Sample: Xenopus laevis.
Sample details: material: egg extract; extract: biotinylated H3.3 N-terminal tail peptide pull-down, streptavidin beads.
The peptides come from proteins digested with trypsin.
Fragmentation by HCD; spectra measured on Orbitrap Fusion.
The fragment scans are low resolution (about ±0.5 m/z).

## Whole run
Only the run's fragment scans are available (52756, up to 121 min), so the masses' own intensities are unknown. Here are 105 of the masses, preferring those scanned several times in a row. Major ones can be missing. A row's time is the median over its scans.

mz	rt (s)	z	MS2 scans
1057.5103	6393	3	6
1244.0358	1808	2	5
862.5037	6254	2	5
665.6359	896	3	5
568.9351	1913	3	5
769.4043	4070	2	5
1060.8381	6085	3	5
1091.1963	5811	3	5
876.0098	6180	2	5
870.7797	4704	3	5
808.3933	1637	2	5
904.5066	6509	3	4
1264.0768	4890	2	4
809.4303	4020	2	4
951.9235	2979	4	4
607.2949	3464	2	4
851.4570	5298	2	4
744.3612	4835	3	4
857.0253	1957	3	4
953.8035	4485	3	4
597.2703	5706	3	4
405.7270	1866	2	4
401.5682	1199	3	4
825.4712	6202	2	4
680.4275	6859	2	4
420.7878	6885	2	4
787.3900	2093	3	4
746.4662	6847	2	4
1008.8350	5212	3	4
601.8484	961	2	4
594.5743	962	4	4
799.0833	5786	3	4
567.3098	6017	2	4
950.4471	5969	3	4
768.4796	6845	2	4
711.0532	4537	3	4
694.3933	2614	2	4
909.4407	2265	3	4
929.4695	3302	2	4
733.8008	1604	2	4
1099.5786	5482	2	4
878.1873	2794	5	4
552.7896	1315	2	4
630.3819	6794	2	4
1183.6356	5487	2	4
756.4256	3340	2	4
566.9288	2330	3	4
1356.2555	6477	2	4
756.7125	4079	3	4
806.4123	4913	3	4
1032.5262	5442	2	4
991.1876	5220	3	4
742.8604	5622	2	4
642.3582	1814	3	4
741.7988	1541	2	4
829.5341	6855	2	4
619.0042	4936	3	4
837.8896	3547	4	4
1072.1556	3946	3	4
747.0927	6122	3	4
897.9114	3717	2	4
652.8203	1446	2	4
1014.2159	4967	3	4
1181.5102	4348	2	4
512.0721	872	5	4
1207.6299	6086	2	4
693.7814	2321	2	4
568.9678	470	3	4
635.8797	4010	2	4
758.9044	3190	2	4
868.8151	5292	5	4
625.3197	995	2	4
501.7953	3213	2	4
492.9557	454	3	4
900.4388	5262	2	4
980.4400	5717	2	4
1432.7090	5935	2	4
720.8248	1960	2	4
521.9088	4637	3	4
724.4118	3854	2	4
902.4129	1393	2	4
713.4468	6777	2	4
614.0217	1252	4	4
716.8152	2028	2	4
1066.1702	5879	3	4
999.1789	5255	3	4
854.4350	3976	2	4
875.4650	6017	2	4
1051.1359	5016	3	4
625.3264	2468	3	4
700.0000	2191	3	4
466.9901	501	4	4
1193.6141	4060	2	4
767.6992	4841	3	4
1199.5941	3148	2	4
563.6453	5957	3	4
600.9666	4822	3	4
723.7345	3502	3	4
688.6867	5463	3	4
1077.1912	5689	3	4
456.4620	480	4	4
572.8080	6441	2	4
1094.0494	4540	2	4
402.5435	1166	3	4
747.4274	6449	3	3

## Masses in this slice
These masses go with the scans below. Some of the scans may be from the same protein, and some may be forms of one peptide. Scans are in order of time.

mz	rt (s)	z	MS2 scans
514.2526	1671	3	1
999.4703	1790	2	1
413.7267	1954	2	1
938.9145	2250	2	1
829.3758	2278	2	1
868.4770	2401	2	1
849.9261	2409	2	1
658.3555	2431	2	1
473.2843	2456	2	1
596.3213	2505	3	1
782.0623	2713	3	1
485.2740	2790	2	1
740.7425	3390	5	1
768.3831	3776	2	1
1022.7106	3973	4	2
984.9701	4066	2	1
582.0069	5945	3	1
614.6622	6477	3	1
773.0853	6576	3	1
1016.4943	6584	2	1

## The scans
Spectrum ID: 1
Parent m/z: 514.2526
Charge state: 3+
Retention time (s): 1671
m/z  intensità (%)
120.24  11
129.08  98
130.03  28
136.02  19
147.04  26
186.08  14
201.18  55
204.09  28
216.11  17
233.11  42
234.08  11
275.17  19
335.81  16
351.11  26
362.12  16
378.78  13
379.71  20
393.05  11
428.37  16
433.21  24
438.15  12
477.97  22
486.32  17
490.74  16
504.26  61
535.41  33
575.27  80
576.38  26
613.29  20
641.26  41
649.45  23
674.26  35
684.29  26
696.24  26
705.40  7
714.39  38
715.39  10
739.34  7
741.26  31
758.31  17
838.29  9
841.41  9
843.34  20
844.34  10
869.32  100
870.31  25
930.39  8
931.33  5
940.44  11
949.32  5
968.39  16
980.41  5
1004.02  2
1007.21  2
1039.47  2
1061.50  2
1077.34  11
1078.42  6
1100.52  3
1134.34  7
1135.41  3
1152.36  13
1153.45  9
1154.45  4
Matches:
1. LFKGDHFSEEFGK (prob. 0.99)
Source protein: glutathione transferase (gstt1.L, Q6INS0)
Labelled peaks: 147.04 (y1) | 204.09 (y2) | 351.11 (y3) | 696.24 (y6) | 843.34 (y7) | 980.41 (y8) | 490.74 (y8^2+) | 1152.36 (y10) | 641.26 (y11^2+) | 714.39 (y12^2+) | 1061.50 (b9) | 129.08 (y1-H2O) | 186.08 (y2-H2O) | 1134.34 (y10-H2O) | 705.40 (y12-H2O^2+) | 233.11 (a2) | 844.34 (y7 13C) | 1153.45 (y10 13C)

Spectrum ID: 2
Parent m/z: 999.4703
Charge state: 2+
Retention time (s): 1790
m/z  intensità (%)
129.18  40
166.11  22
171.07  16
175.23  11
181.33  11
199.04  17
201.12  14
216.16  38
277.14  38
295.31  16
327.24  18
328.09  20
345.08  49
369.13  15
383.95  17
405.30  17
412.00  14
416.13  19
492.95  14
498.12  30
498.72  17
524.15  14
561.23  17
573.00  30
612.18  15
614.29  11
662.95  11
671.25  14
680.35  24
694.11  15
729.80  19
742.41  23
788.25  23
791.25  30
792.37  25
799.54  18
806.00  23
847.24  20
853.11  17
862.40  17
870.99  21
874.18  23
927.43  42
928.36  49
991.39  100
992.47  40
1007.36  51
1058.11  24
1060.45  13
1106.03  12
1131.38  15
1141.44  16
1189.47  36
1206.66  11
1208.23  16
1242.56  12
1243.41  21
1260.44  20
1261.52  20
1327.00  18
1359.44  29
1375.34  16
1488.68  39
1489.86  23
Matches:
1. TVKGSSSSQEPTAVESQEF (prob. 0.99)
Source protein: Histone H2A (h2ac1.S, Q6DKE3)
Labelled peaks: 166.11 (y1) | 1007.36 (y9) | 201.12 (b2) | 862.40 (b9) | 991.39 (b10) | 1189.47 (b12) | 1260.44 (b13) | 680.35 (b14^2+) | 1488.68 (b15) | 791.25 (y7-H2O) | 369.13 (b4-NH3) | 1242.56 (b13-H2O) | 1243.41 (b13-NH3) | 1060.45 (a11) | 992.47 (b10 13C) | 1261.52 (b13 13C) | 1489.86 (b15 13C)

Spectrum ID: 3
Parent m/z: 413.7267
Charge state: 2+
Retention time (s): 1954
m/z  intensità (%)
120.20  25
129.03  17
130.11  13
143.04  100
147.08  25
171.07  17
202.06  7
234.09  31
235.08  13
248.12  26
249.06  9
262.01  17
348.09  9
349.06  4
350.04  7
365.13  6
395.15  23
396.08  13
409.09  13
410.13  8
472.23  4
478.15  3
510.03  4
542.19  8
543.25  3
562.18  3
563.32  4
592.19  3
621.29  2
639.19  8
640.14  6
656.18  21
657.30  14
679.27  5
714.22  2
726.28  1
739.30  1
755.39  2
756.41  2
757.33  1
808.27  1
Matches:
1. AVNFFTK (prob. 0.99)
Source protein: Clathrin heavy chain (cltc.S, A0A8J1MF51)
Labelled peaks: 147.08 (y1) | 248.12 (y2) | 395.15 (y3) | 542.19 (y4) | 656.18 (y5) | 755.39 (y6) | 171.07 (b2) | 129.03 (y1-H2O) | 639.19 (y5-NH3) | 562.18 (b5-NH3) | 143.04 (a2) | 120.20 (F immonium) | 543.25 (y4 13C)

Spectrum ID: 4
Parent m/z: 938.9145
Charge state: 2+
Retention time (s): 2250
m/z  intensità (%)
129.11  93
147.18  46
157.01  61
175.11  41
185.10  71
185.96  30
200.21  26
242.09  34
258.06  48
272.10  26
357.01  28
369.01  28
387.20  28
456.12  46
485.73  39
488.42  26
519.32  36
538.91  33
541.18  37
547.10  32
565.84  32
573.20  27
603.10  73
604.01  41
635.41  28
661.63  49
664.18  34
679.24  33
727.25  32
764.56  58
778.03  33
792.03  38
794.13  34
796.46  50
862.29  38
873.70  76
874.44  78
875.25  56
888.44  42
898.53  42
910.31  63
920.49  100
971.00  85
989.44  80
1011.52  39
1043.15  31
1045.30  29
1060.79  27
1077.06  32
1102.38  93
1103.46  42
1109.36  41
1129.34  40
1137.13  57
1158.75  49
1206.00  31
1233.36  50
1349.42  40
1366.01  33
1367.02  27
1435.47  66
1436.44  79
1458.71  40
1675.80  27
Matches:
1. AIEQSDMLQEEDESPR (prob. 0.99)
Source protein: AP complex subunit sigma (Ap1s1, Q7ZX91)
Labelled peaks: 175.11 (y1) | 272.10 (y2) | 488.42 (y4) | 603.10 (y5) | 989.44 (y8) | 1102.38 (y9) | 1233.36 (y10) | 1435.47 (y12) | 185.10 (b2) | 888.44 (b8) | 157.01 (a2 or y1-H2O) | 1103.46 (y9 13C)

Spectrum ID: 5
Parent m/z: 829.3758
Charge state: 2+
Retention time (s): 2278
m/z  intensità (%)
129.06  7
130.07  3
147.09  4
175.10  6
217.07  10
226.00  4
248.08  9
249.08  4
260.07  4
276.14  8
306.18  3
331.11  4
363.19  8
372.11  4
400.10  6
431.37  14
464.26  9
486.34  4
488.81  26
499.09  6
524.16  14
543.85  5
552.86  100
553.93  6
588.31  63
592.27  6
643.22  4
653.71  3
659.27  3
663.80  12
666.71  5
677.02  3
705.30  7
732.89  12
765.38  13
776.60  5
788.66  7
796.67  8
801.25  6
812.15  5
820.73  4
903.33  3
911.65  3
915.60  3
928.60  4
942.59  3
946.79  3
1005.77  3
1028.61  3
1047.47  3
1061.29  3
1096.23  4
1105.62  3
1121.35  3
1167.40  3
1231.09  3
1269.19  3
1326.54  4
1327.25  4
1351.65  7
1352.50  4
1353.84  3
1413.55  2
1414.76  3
Matches:
1. MLSC(+47.98)AGADRLQTGMR (prob. 0.90)
Source protein: Rpl10-prov protein (rpl10.S, Q7ZXK4)
Labelled peaks: 175.10 (y1) | 306.18 (y2) | 363.19 (y3) | 464.26 (y4) | 592.27 (y5) | 705.30 (y6) | 431.37 (y7^2+) | 488.81 (y8^2+) | 1047.47 (y9) | 524.16 (y9^2+) | 552.86 (y10^2+) | 588.31 (y11^2+) | 1326.54 (y12) | 663.80 (y12^2+) | 1413.55 (y13) | 217.07 (a2)

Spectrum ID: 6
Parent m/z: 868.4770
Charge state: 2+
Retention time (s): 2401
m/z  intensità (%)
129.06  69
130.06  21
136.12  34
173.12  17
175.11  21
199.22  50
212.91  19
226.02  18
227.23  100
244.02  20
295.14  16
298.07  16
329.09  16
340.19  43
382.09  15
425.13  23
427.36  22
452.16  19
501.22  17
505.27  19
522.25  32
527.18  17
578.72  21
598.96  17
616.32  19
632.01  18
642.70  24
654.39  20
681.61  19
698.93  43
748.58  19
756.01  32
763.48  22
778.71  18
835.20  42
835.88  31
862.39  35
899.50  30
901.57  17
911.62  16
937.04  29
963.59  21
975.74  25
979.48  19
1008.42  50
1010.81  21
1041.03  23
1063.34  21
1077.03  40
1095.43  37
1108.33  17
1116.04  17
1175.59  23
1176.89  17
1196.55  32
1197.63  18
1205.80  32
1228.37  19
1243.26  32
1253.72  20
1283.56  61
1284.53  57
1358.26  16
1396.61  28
Matches:
1. LLIISTSPYNEKETK (prob. 0.99)
Source protein: RuvB-like 2 (ruvbl2, Q9DE27)
Labelled peaks: 505.27 (y4) | 1008.42 (y8) | 1095.43 (y9) | 1196.55 (y10) | 598.96 (y10^2+) | 1283.56 (y11) | 1396.61 (y12) | 698.93 (y12^2+) | 227.23 (b2) | 340.19 (b3) | 129.06 (y1-H2O) | 522.25 (b5-H2O) | 199.22 (a2) | 136.12 (Y immonium) | 1197.63 (y10 13C) | 1284.53 (y11 13C)

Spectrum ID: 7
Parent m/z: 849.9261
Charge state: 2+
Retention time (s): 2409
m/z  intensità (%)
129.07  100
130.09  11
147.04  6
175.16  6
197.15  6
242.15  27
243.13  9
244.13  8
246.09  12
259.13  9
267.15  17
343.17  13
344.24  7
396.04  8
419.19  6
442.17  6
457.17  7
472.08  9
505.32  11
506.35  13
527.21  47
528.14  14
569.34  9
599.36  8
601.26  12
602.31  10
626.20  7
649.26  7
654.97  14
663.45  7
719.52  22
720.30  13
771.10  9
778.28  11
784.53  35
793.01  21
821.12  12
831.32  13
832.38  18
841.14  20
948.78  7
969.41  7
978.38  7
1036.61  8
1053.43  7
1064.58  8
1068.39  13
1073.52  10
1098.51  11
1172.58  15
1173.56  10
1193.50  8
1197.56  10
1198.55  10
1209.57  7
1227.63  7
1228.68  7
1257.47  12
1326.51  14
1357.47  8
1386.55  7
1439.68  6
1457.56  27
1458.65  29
Matches:
1. LKTEEETELVHEEL (prob. 0.99)
Source protein: peptidylprolyl isomerase (fkbp10.L, Q9I8P8)
Labelled peaks: 527.21 (y4) | 626.20 (y5) | 969.41 (y8) | 1098.51 (y9) | 1227.63 (y10) | 1457.56 (y12) | 242.15 (b2) | 343.17 (b3) | 472.08 (b4) | 601.26 (b5) | 831.32 (b7) | 1073.52 (b9) | 1172.58 (b10) | 1209.57 (y10-H2O) | 1439.68 (y12-H2O) | 784.53 (b13^2+ or y13-H2O^2+) | 841.14 (precursor-H2O^2+) | 528.14 (y4 13C) | 1173.56 (b10 13C) | 1228.68 (y10 13C) | 1458.65 (y12 13C)

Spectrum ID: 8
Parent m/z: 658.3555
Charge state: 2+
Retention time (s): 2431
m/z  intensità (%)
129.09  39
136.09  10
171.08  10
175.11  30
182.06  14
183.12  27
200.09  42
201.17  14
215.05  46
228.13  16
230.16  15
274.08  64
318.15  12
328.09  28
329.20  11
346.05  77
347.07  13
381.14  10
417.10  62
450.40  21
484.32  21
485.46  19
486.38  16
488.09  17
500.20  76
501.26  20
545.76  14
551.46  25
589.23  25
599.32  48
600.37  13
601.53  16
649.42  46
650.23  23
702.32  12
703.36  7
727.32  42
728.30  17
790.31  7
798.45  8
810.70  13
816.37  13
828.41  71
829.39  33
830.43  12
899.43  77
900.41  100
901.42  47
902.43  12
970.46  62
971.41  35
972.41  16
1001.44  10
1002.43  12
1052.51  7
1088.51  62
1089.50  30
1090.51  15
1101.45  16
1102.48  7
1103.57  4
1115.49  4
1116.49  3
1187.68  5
Matches:
1. (+42.01)-ATMAATKVPEVR (prob. 0.99)
Source protein: RuvB-like 2 (ruvbl2, Q9DE27)
Labelled peaks: 175.11 (y1) | 274.08 (y2) | 500.20 (y4) | 599.32 (y5) | 727.32 (y6) | 828.41 (y7) | 899.43 (y8) | 450.40 (y8^2+) | 970.46 (y9) | 1101.45 (y10) | 551.46 (y10^2+) | 215.05 (b2) | 346.05 (b3) | 417.10 (b4) | 488.09 (b5) | 589.23 (b6) | 816.37 (b8) | 328.09 (b3-H2O) | 798.45 (b8-H2O) | 318.15 (a3) | 649.42 (precursor-H2O^2+) | 501.26 (y4 13C) | 600.37 (y5 13C) | 728.30 (y6 13C) | 829.39 (y7 13C) | 971.41 (y9 13C) | 1102.48 (y10 13C)

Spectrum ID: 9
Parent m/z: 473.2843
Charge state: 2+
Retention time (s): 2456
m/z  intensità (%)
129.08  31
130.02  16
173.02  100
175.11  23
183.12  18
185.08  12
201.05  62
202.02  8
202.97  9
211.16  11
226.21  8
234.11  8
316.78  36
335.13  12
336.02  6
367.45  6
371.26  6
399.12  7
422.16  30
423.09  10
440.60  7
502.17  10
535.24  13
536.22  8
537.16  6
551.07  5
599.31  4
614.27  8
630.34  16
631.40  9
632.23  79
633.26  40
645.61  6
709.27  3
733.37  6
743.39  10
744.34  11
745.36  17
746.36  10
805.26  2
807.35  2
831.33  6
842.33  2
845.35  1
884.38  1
Matches:
1. SLLPISTSK (prob. 0.99)
Source protein: Gem-associated protein 5-like isoform X1 (LOC108710817, A0A8J1MKQ4)
Labelled peaks: 234.11 (y2) | 335.13 (y3) | 422.16 (y4) | 535.24 (y5) | 632.23 (y6) | 316.78 (y6^2+) | 745.36 (y7) | 201.05 (b2) | 129.08 (y1-H2O) | 614.27 (y6-H2O) | 183.12 (b2-H2O) | 173.02 (a2) | 423.09 (y4 13C) | 633.26 (y6 13C) | 746.36 (y7 13C)

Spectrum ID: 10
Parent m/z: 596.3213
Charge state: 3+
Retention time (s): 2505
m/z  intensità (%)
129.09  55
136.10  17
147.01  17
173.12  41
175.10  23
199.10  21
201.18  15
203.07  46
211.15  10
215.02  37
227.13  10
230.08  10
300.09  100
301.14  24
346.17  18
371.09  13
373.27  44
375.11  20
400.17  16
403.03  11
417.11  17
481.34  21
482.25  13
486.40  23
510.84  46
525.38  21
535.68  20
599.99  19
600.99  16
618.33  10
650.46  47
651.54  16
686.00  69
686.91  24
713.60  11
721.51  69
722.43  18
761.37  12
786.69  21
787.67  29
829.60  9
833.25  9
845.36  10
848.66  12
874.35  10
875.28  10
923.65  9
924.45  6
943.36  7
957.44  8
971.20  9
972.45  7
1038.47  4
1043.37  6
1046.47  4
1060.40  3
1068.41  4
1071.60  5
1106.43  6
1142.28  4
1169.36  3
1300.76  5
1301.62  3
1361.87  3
Against scan 8, this peptide measures about 471.25 Da heavier. Recurring here: scan 8's b2, b3, b4 and y1. Moved by the same mass, divided by the ion's charge: that scan's y8^2+ to 686.00 (y12^2+ here), y10^2+ to 786.69 (y14^2+ here).
Matches:
1. (+42.01)-ATMAATKVPEVRDVTR (prob. 0.99)
Source protein: RuvB-like 2 (ruvbl2, Q9DE27)
Labelled peaks: 175.10 (y1) | 375.11 (y3) | 373.27 (y6^2+) | 874.35 (y7) | 486.40 (y8^2+) | 535.68 (y9^2+) | 599.99 (y10^2+) | 650.46 (y11^2+) | 686.00 (y12^2+) | 721.51 (y13^2+) | 481.34 (y13^3+) | 786.69 (y14^2+) | 215.02 (b2) | 346.17 (b3) | 417.11 (b4)

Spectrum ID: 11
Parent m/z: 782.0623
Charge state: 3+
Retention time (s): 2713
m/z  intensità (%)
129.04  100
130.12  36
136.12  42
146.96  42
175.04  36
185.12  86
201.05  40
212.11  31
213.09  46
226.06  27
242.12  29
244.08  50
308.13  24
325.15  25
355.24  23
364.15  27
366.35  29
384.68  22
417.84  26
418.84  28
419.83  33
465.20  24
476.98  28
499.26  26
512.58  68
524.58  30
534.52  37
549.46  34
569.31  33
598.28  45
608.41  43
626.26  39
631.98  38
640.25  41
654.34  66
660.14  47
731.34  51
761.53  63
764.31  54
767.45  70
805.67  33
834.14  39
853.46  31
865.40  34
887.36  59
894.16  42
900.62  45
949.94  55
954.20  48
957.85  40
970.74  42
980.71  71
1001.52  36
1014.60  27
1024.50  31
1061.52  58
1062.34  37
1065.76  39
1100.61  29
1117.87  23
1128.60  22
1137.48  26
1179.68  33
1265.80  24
Matches:
1. QTISNAC(+47.98)GTIGLIHGVANNREK (prob. 0.85)
2. none of these (prob. 0.15)
Source protein: Ubiquitin carboxyl-terminal hydrolase (uchl3.L, Q5XHE2)
Labelled peaks: 146.96 (y1) | 660.14 (y5) | 731.34 (y6) | 366.35 (y6^2+) | 887.36 (y8) | 1024.50 (y9) | 1137.48 (y10) | 626.26 (y11^2+) | 417.84 (y11^3+) | 654.34 (y12^2+) | 761.53 (y14^2+) | 865.40 (y16^2+) | 957.85 (y18^2+) | 1001.52 (y19^2+) | 308.13 (b6^2+) | 129.04 (y1-H2O) | 325.15 (b3-H2O)

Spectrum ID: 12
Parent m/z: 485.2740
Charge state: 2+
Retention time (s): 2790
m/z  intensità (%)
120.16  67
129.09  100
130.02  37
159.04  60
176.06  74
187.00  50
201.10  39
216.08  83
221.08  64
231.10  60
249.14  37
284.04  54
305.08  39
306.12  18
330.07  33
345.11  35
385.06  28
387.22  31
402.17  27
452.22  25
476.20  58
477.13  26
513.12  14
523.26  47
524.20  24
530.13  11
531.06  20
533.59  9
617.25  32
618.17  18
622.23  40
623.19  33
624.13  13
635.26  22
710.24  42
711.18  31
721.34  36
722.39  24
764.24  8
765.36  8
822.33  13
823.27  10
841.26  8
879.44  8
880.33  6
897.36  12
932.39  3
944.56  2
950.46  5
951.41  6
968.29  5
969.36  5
Matches:
1. FTVVAFSKA (prob. 0.99)
Source protein: Ubiquitin carboxyl-terminal hydrolase (uchl3.L, Q5XHE2)
Labelled peaks: 305.08 (y3) | 452.22 (y4) | 523.26 (y5) | 622.23 (y6) | 721.34 (y7) | 822.33 (y8) | 249.14 (b2) | 231.10 (b2-H2O) | 330.07 (b3-H2O) | 221.08 (a2) | 476.20 (precursor-H2O^2+)

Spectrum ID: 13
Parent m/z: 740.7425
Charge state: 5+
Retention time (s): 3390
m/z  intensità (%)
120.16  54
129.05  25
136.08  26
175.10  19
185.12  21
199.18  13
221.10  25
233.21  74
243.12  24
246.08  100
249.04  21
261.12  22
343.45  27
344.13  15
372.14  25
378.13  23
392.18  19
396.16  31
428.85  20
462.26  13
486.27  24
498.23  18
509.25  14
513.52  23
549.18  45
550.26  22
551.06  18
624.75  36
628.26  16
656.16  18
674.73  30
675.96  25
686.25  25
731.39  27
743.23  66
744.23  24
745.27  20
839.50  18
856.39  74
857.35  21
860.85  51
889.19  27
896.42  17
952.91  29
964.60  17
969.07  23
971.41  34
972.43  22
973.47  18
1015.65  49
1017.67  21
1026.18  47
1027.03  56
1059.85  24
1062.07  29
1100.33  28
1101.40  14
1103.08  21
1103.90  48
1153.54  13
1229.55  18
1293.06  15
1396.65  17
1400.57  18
Matches:
1. FLEEHPGGEEVLREQAGGDATETFEDIGHSTDAR (prob. 0.99)
Source protein: Cytochrome b5 (cyb5a.L, Q6DE13)
Labelled peaks: 175.10 (y1) | 246.08 (y2) | 462.26 (y4) | 549.18 (y5) | 686.25 (y6) | 743.23 (y7) | 856.39 (y8) | 428.85 (y8^2+) | 971.41 (y9) | 486.27 (y9^2+) | 1100.33 (y10) | 624.75 (y11^2+) | 674.73 (y12^2+) | 1103.90 (y21^2+) | 1015.65 (y29^3+) | 261.12 (b2) | 656.16 (b5) | 1026.18 (b19^2+) | 243.12 (b2-H2O) | 1103.08 (b21-H2O^2+) | 233.21 (a2) | 628.26 (a5) | 344.13 (y3-NH3 or y6^2+) | 372.14 (b3-H2O or y7^2+) | 1229.55 (y23-H2O^2+ or y11-H2O) | 120.16 (F immonium) | 550.26 (y5 13C) | 744.23 (y7 13C) | 857.35 (y8 13C) | 972.43 (y9 13C) | 1101.40 (y10 13C)

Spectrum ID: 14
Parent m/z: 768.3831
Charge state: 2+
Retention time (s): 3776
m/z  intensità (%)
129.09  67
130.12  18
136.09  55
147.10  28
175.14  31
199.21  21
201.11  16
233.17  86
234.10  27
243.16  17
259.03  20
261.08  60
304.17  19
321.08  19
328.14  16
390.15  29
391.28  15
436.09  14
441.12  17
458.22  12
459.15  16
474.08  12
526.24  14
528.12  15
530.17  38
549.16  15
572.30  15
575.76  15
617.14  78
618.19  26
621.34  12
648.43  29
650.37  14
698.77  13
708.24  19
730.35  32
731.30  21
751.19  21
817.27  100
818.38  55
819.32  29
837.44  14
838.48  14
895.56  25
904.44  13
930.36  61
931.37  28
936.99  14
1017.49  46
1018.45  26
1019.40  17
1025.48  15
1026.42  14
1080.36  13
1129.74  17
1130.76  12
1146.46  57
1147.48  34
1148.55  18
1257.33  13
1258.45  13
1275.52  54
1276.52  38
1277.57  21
Matches:
1. FLEESLSLSPEER (prob. 0.99)
Source protein: Ubiquitin carboxyl-terminal hydrolase (uchl3.L, Q5XHE2)
Labelled peaks: 175.14 (y1) | 304.17 (y2) | 530.17 (y4) | 617.14 (y5) | 730.35 (y6) | 817.27 (y7) | 930.36 (y8) | 1017.49 (y9) | 1146.46 (y10) | 1275.52 (y11) | 261.08 (b2) | 390.15 (b3) | 243.16 (b2-H2O) | 233.17 (a2) | 618.19 (y5 13C) | 818.38 (y7 13C) | 931.37 (y8 13C) | 1018.45 (y9 13C) | 1147.48 (y10 13C) | 1276.52 (y11 13C)

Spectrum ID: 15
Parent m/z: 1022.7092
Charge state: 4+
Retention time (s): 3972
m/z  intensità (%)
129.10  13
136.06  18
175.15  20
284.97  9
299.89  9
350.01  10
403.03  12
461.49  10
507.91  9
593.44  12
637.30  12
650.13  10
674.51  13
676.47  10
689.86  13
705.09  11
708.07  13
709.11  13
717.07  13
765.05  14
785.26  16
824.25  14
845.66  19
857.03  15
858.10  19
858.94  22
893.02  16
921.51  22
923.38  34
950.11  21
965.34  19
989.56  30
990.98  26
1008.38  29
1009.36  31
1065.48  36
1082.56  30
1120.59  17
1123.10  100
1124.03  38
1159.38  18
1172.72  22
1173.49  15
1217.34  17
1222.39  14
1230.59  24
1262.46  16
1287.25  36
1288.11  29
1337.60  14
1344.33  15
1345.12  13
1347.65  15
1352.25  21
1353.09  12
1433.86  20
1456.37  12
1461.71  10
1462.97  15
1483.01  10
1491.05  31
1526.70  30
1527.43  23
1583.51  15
Matches:
1. SNDGSYSLVLAGGYEDDVDNGNEFTYTGSGGRDLSGNKR isolated at M+1 (prob. 0.20)
2. SNDGSYSLVLAGGYEDDVDN(+0.98)GNEFTYTGSGGRDLSGNKR (prob. 0.15)
3. none of these (prob. 0.65)
Source protein: E3 ubiquitin-protein ligase UHRF1 (uhrf1, B6CHA3), if the peptide is right
Labelled peaks for the first candidate: 175.15 (y1) | 674.51 (y6) | 1123.10 (y21^2+) | 1172.72 (y22^2+) | 1287.25 (y24^2+) | 1352.25 (y25^2+) | 1491.05 (y28^2+) | 824.25 (b8) | 923.38 (b9) | 1008.38 (y19^2+ or a10) | 1433.86 (y26^2+ or b27-H2O^2+) | 136.06 (Y immonium)

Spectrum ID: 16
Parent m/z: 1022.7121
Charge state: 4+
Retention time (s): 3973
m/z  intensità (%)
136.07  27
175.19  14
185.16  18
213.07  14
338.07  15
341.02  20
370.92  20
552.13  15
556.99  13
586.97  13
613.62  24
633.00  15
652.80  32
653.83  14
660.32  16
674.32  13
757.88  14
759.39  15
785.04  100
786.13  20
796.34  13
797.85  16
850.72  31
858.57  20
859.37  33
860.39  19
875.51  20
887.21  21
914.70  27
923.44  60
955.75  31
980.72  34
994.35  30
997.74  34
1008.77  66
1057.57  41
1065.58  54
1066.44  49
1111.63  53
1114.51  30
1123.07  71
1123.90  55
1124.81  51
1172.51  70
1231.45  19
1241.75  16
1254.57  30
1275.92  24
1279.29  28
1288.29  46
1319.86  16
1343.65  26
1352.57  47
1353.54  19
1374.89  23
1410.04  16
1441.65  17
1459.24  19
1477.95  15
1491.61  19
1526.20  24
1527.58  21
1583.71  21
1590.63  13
Matches:
1. SNDGSYSLVLAGGYEDDVDNGNEFTYTGSGGRDLSGNKR isolated at M+1 (prob. 0.90)
Source protein: E3 ubiquitin-protein ligase UHRF1 (uhrf1, B6CHA3)
Labelled peaks: 175.19 (y1) | 674.32 (y6) | 652.80 (y13^2+) | 785.04 (y15^2+) | 858.57 (y16^2+) | 1008.77 (y19^2+) | 1065.58 (y20^2+) | 1123.07 (y21^2+) | 1172.51 (y22^2+) | 1352.57 (y25^2+) | 994.35 (y28^3+) | 1526.20 (y29^2+) | 923.44 (b9) | 185.16 (b2-NH3) | 796.34 (a8) | 136.07 (Y immonium)

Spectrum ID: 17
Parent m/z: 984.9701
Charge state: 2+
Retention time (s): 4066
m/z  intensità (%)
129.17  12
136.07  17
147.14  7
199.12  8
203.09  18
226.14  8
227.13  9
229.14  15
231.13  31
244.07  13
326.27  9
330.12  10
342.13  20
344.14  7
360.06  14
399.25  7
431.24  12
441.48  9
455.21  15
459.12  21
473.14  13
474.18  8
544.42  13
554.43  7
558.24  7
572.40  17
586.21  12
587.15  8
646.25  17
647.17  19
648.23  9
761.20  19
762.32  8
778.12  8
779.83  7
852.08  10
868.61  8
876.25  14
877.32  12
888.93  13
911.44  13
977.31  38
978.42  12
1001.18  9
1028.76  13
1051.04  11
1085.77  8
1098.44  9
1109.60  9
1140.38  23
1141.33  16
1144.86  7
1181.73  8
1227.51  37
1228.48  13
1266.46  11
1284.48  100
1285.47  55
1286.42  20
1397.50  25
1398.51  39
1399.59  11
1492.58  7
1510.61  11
Matches:
1. VMVELLGSYTDDNASQAR (prob. 0.99)
Source protein: Eukaryotic translation initiation factor 3 subunit M (eif3m, Q7ZYU8)
Labelled peaks: 646.25 (y6) | 761.20 (y7) | 876.25 (y8) | 977.31 (y9) | 1140.38 (y10) | 1227.51 (y11) | 1284.48 (y12) | 1397.50 (y13) | 1510.61 (y14) | 231.13 (b2) | 330.12 (b3) | 459.12 (b4) | 1266.46 (y12-H2O) | 1492.58 (y14-H2O) | 203.09 (a2) | 136.07 (Y immonium) | 762.32 (y7 13C) | 978.42 (y9 13C) | 1141.33 (y10 13C) | 1228.48 (y11 13C) | 1285.47 (y12 13C)

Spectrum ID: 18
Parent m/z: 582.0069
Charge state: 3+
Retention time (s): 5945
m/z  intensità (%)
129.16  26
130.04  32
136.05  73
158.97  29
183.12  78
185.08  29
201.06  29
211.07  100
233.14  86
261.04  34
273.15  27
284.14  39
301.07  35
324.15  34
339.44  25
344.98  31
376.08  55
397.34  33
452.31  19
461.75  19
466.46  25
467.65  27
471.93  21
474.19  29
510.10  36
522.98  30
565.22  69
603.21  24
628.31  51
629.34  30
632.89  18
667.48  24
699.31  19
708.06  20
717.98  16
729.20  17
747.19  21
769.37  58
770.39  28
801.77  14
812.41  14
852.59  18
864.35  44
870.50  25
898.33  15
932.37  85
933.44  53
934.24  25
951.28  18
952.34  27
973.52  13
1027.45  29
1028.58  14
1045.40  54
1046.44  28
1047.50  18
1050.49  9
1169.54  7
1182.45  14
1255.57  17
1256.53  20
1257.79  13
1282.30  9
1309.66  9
Matches:
1. IFDIPILYTSALLHK (prob. 0.99)
Source protein: Sperm-associated antigen 5 (spag5.L, A0A1L8HD59)
Labelled peaks: 284.14 (y2) | 397.34 (y3) | 510.10 (y4) | 769.37 (y7) | 932.37 (y8) | 1045.40 (y9) | 522.98 (y9^2+) | 1255.57 (y11) | 628.31 (y11^2+) | 261.04 (b2) | 376.08 (b3) | 699.31 (b6) | 812.41 (b7) | 233.14 (a2) | 136.05 (Y immonium) | 770.39 (y7 13C) | 933.44 (y8 13C) | 1046.44 (y9 13C)

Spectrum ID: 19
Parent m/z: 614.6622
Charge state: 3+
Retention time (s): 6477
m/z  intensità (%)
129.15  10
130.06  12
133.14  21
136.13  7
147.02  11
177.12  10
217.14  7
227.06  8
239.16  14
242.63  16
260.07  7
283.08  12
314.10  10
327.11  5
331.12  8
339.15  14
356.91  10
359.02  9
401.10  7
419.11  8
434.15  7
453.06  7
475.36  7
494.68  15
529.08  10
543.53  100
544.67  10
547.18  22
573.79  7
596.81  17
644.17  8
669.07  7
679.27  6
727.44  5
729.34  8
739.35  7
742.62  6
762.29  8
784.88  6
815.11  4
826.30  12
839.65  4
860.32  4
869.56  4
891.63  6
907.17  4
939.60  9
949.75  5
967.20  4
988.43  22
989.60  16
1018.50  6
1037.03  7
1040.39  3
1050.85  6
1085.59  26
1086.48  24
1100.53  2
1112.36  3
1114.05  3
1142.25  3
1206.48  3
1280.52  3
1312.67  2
Matches:
1. QMASEPLPPELLEFLK (prob. 0.99)
Source protein: glutathione transferase (gstt1.L, Q6INS0)
Labelled peaks: 147.02 (y1) | 762.29 (y6) | 891.63 (y7) | 988.43 (y8) | 494.68 (y8^2+) | 1085.59 (y9) | 543.53 (y9^2+) | 331.12 (b3) | 547.18 (b5) | 644.17 (b6) | 129.15 (y1-H2O) | 130.06 (y1-NH3) | 314.10 (b3-NH3) | 401.10 (b4-NH3) | 529.08 (b5-H2O) | 739.35 (b7-H2O) | 729.34 (a7) | 989.60 (y8 13C)

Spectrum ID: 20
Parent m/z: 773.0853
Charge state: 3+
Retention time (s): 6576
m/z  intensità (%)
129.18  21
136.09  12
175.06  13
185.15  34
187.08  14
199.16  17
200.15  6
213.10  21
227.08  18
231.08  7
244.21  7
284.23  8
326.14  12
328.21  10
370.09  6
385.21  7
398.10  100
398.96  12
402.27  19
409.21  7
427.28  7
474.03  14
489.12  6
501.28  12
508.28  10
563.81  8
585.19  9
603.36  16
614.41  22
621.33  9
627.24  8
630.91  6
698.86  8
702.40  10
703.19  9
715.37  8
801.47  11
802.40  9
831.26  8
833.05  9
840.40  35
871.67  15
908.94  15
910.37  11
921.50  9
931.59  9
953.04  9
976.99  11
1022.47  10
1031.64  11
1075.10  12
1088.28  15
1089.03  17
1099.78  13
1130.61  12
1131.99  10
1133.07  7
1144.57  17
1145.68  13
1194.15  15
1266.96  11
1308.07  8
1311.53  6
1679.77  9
Matches: unassigned

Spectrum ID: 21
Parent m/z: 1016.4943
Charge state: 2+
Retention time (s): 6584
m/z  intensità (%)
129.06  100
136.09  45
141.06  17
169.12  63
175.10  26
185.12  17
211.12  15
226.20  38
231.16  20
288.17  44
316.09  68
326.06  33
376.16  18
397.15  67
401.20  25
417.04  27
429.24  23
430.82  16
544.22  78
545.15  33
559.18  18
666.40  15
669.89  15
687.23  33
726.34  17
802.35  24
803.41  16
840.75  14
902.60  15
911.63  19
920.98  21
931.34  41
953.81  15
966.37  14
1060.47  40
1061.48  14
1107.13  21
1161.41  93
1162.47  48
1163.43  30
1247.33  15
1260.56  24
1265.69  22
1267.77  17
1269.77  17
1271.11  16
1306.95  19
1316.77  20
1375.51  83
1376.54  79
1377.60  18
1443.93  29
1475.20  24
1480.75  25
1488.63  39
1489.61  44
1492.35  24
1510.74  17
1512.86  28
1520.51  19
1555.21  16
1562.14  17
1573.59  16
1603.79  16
Matches:
1. (+42.01)-SVPAFIDVTEEDQAAELR (prob. 0.99)
Source protein: Eukaryotic translation initiation factor 3 subunit M (eif3m, Q7ZYU8)
Labelled peaks: 175.10 (y1) | 288.17 (y2) | 417.04 (y3) | 559.18 (y5) | 687.23 (y6) | 802.35 (y7) | 931.34 (y8) | 1060.47 (y9) | 1161.41 (y10) | 1260.56 (y11) | 1375.51 (y12) | 1488.63 (y13) | 902.60 (y16^2+) | 326.06 (b3) | 397.15 (b4) | 544.22 (b5) | 211.12 (b2-H2O) | 545.15 (b5 13C) | 1061.48 (y9 13C) | 1162.47 (y10 13C) | 1376.54 (y12 13C) | 1489.61 (y13 13C)

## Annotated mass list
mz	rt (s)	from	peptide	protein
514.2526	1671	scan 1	LFKGDHFSEEFGK	gstt1.L
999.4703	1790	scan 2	TVKGSSSSQEPTAVESQEF	h2ac1.S
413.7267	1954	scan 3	AVNFFTK	cltc.S
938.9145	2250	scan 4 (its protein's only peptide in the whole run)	AIEQSDMLQEEDESPR	Ap1s1 (rests on one peptide)
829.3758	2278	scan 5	MLSC(+47.98)AGADRLQTGMR	rpl10.S
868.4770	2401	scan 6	LLIISTSPYNEKETK	ruvbl2
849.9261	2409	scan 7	LKTEEETELVHEEL	fkbp10.L
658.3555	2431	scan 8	(+42.01)-ATMAATKVPEVR	ruvbl2
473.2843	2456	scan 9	SLLPISTSK	Gem-associated protein 5-like isoform X1 (A0A8J1MKQ4)
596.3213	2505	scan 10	(+42.01)-ATMAATKVPEVRDVTR	ruvbl2
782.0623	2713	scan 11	QTISNAC(+47.98)GTIGLIHGVANNREK	uchl3.L
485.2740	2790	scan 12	FTVVAFSKA	uchl3.L
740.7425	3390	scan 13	FLEEHPGGEEVLREQAGGDATETFEDIGHSTDAR	cyb5a.L
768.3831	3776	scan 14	FLEESLSLSPEER	uchl3.L
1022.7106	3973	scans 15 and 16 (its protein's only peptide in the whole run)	SNDGSYSLVLAGGYEDDVDNGNEFTYTGSGGRDLSGNKR isolated at M+1	uhrf1 (rests on one peptide)
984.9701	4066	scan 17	VMVELLGSYTDDNASQAR	eif3m
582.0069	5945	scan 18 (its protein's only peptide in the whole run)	IFDIPILYTSALLHK	spag5.L (rests on one peptide)
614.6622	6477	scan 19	QMASEPLPPELLEFLK	gstt1.L
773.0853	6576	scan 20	not assigned	-
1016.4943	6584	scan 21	(+42.01)-SVPAFIDVTEEDQAAELR	eif3m

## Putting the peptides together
- Scans 1 and 19: 2 peptides of glutathione transferase (gstt1.L, Q6INS0). These scans cover residues 36-48 and 220-235 of its 242 residues.
- Scans 6, 8 and 10: 3 peptides of RuvB-like 2 (ruvbl2, Q9DE27). These scans cover residues 2-17 and 353-367 of its 462 residues.
- Scans 11, 12 and 14: 3 peptides of Ubiquitin carboxyl-terminal hydrolase (uchl3.L, Q5XHE2). These scans cover residues 89-110, 122-134 and 222-230 of its 230 residues.
- Scans 17 and 21: 2 peptides of Eukaryotic translation initiation factor 3 subunit M (eif3m, Q7ZYU8). These scans cover residues 2-19 and 184-201 of its 374 residues.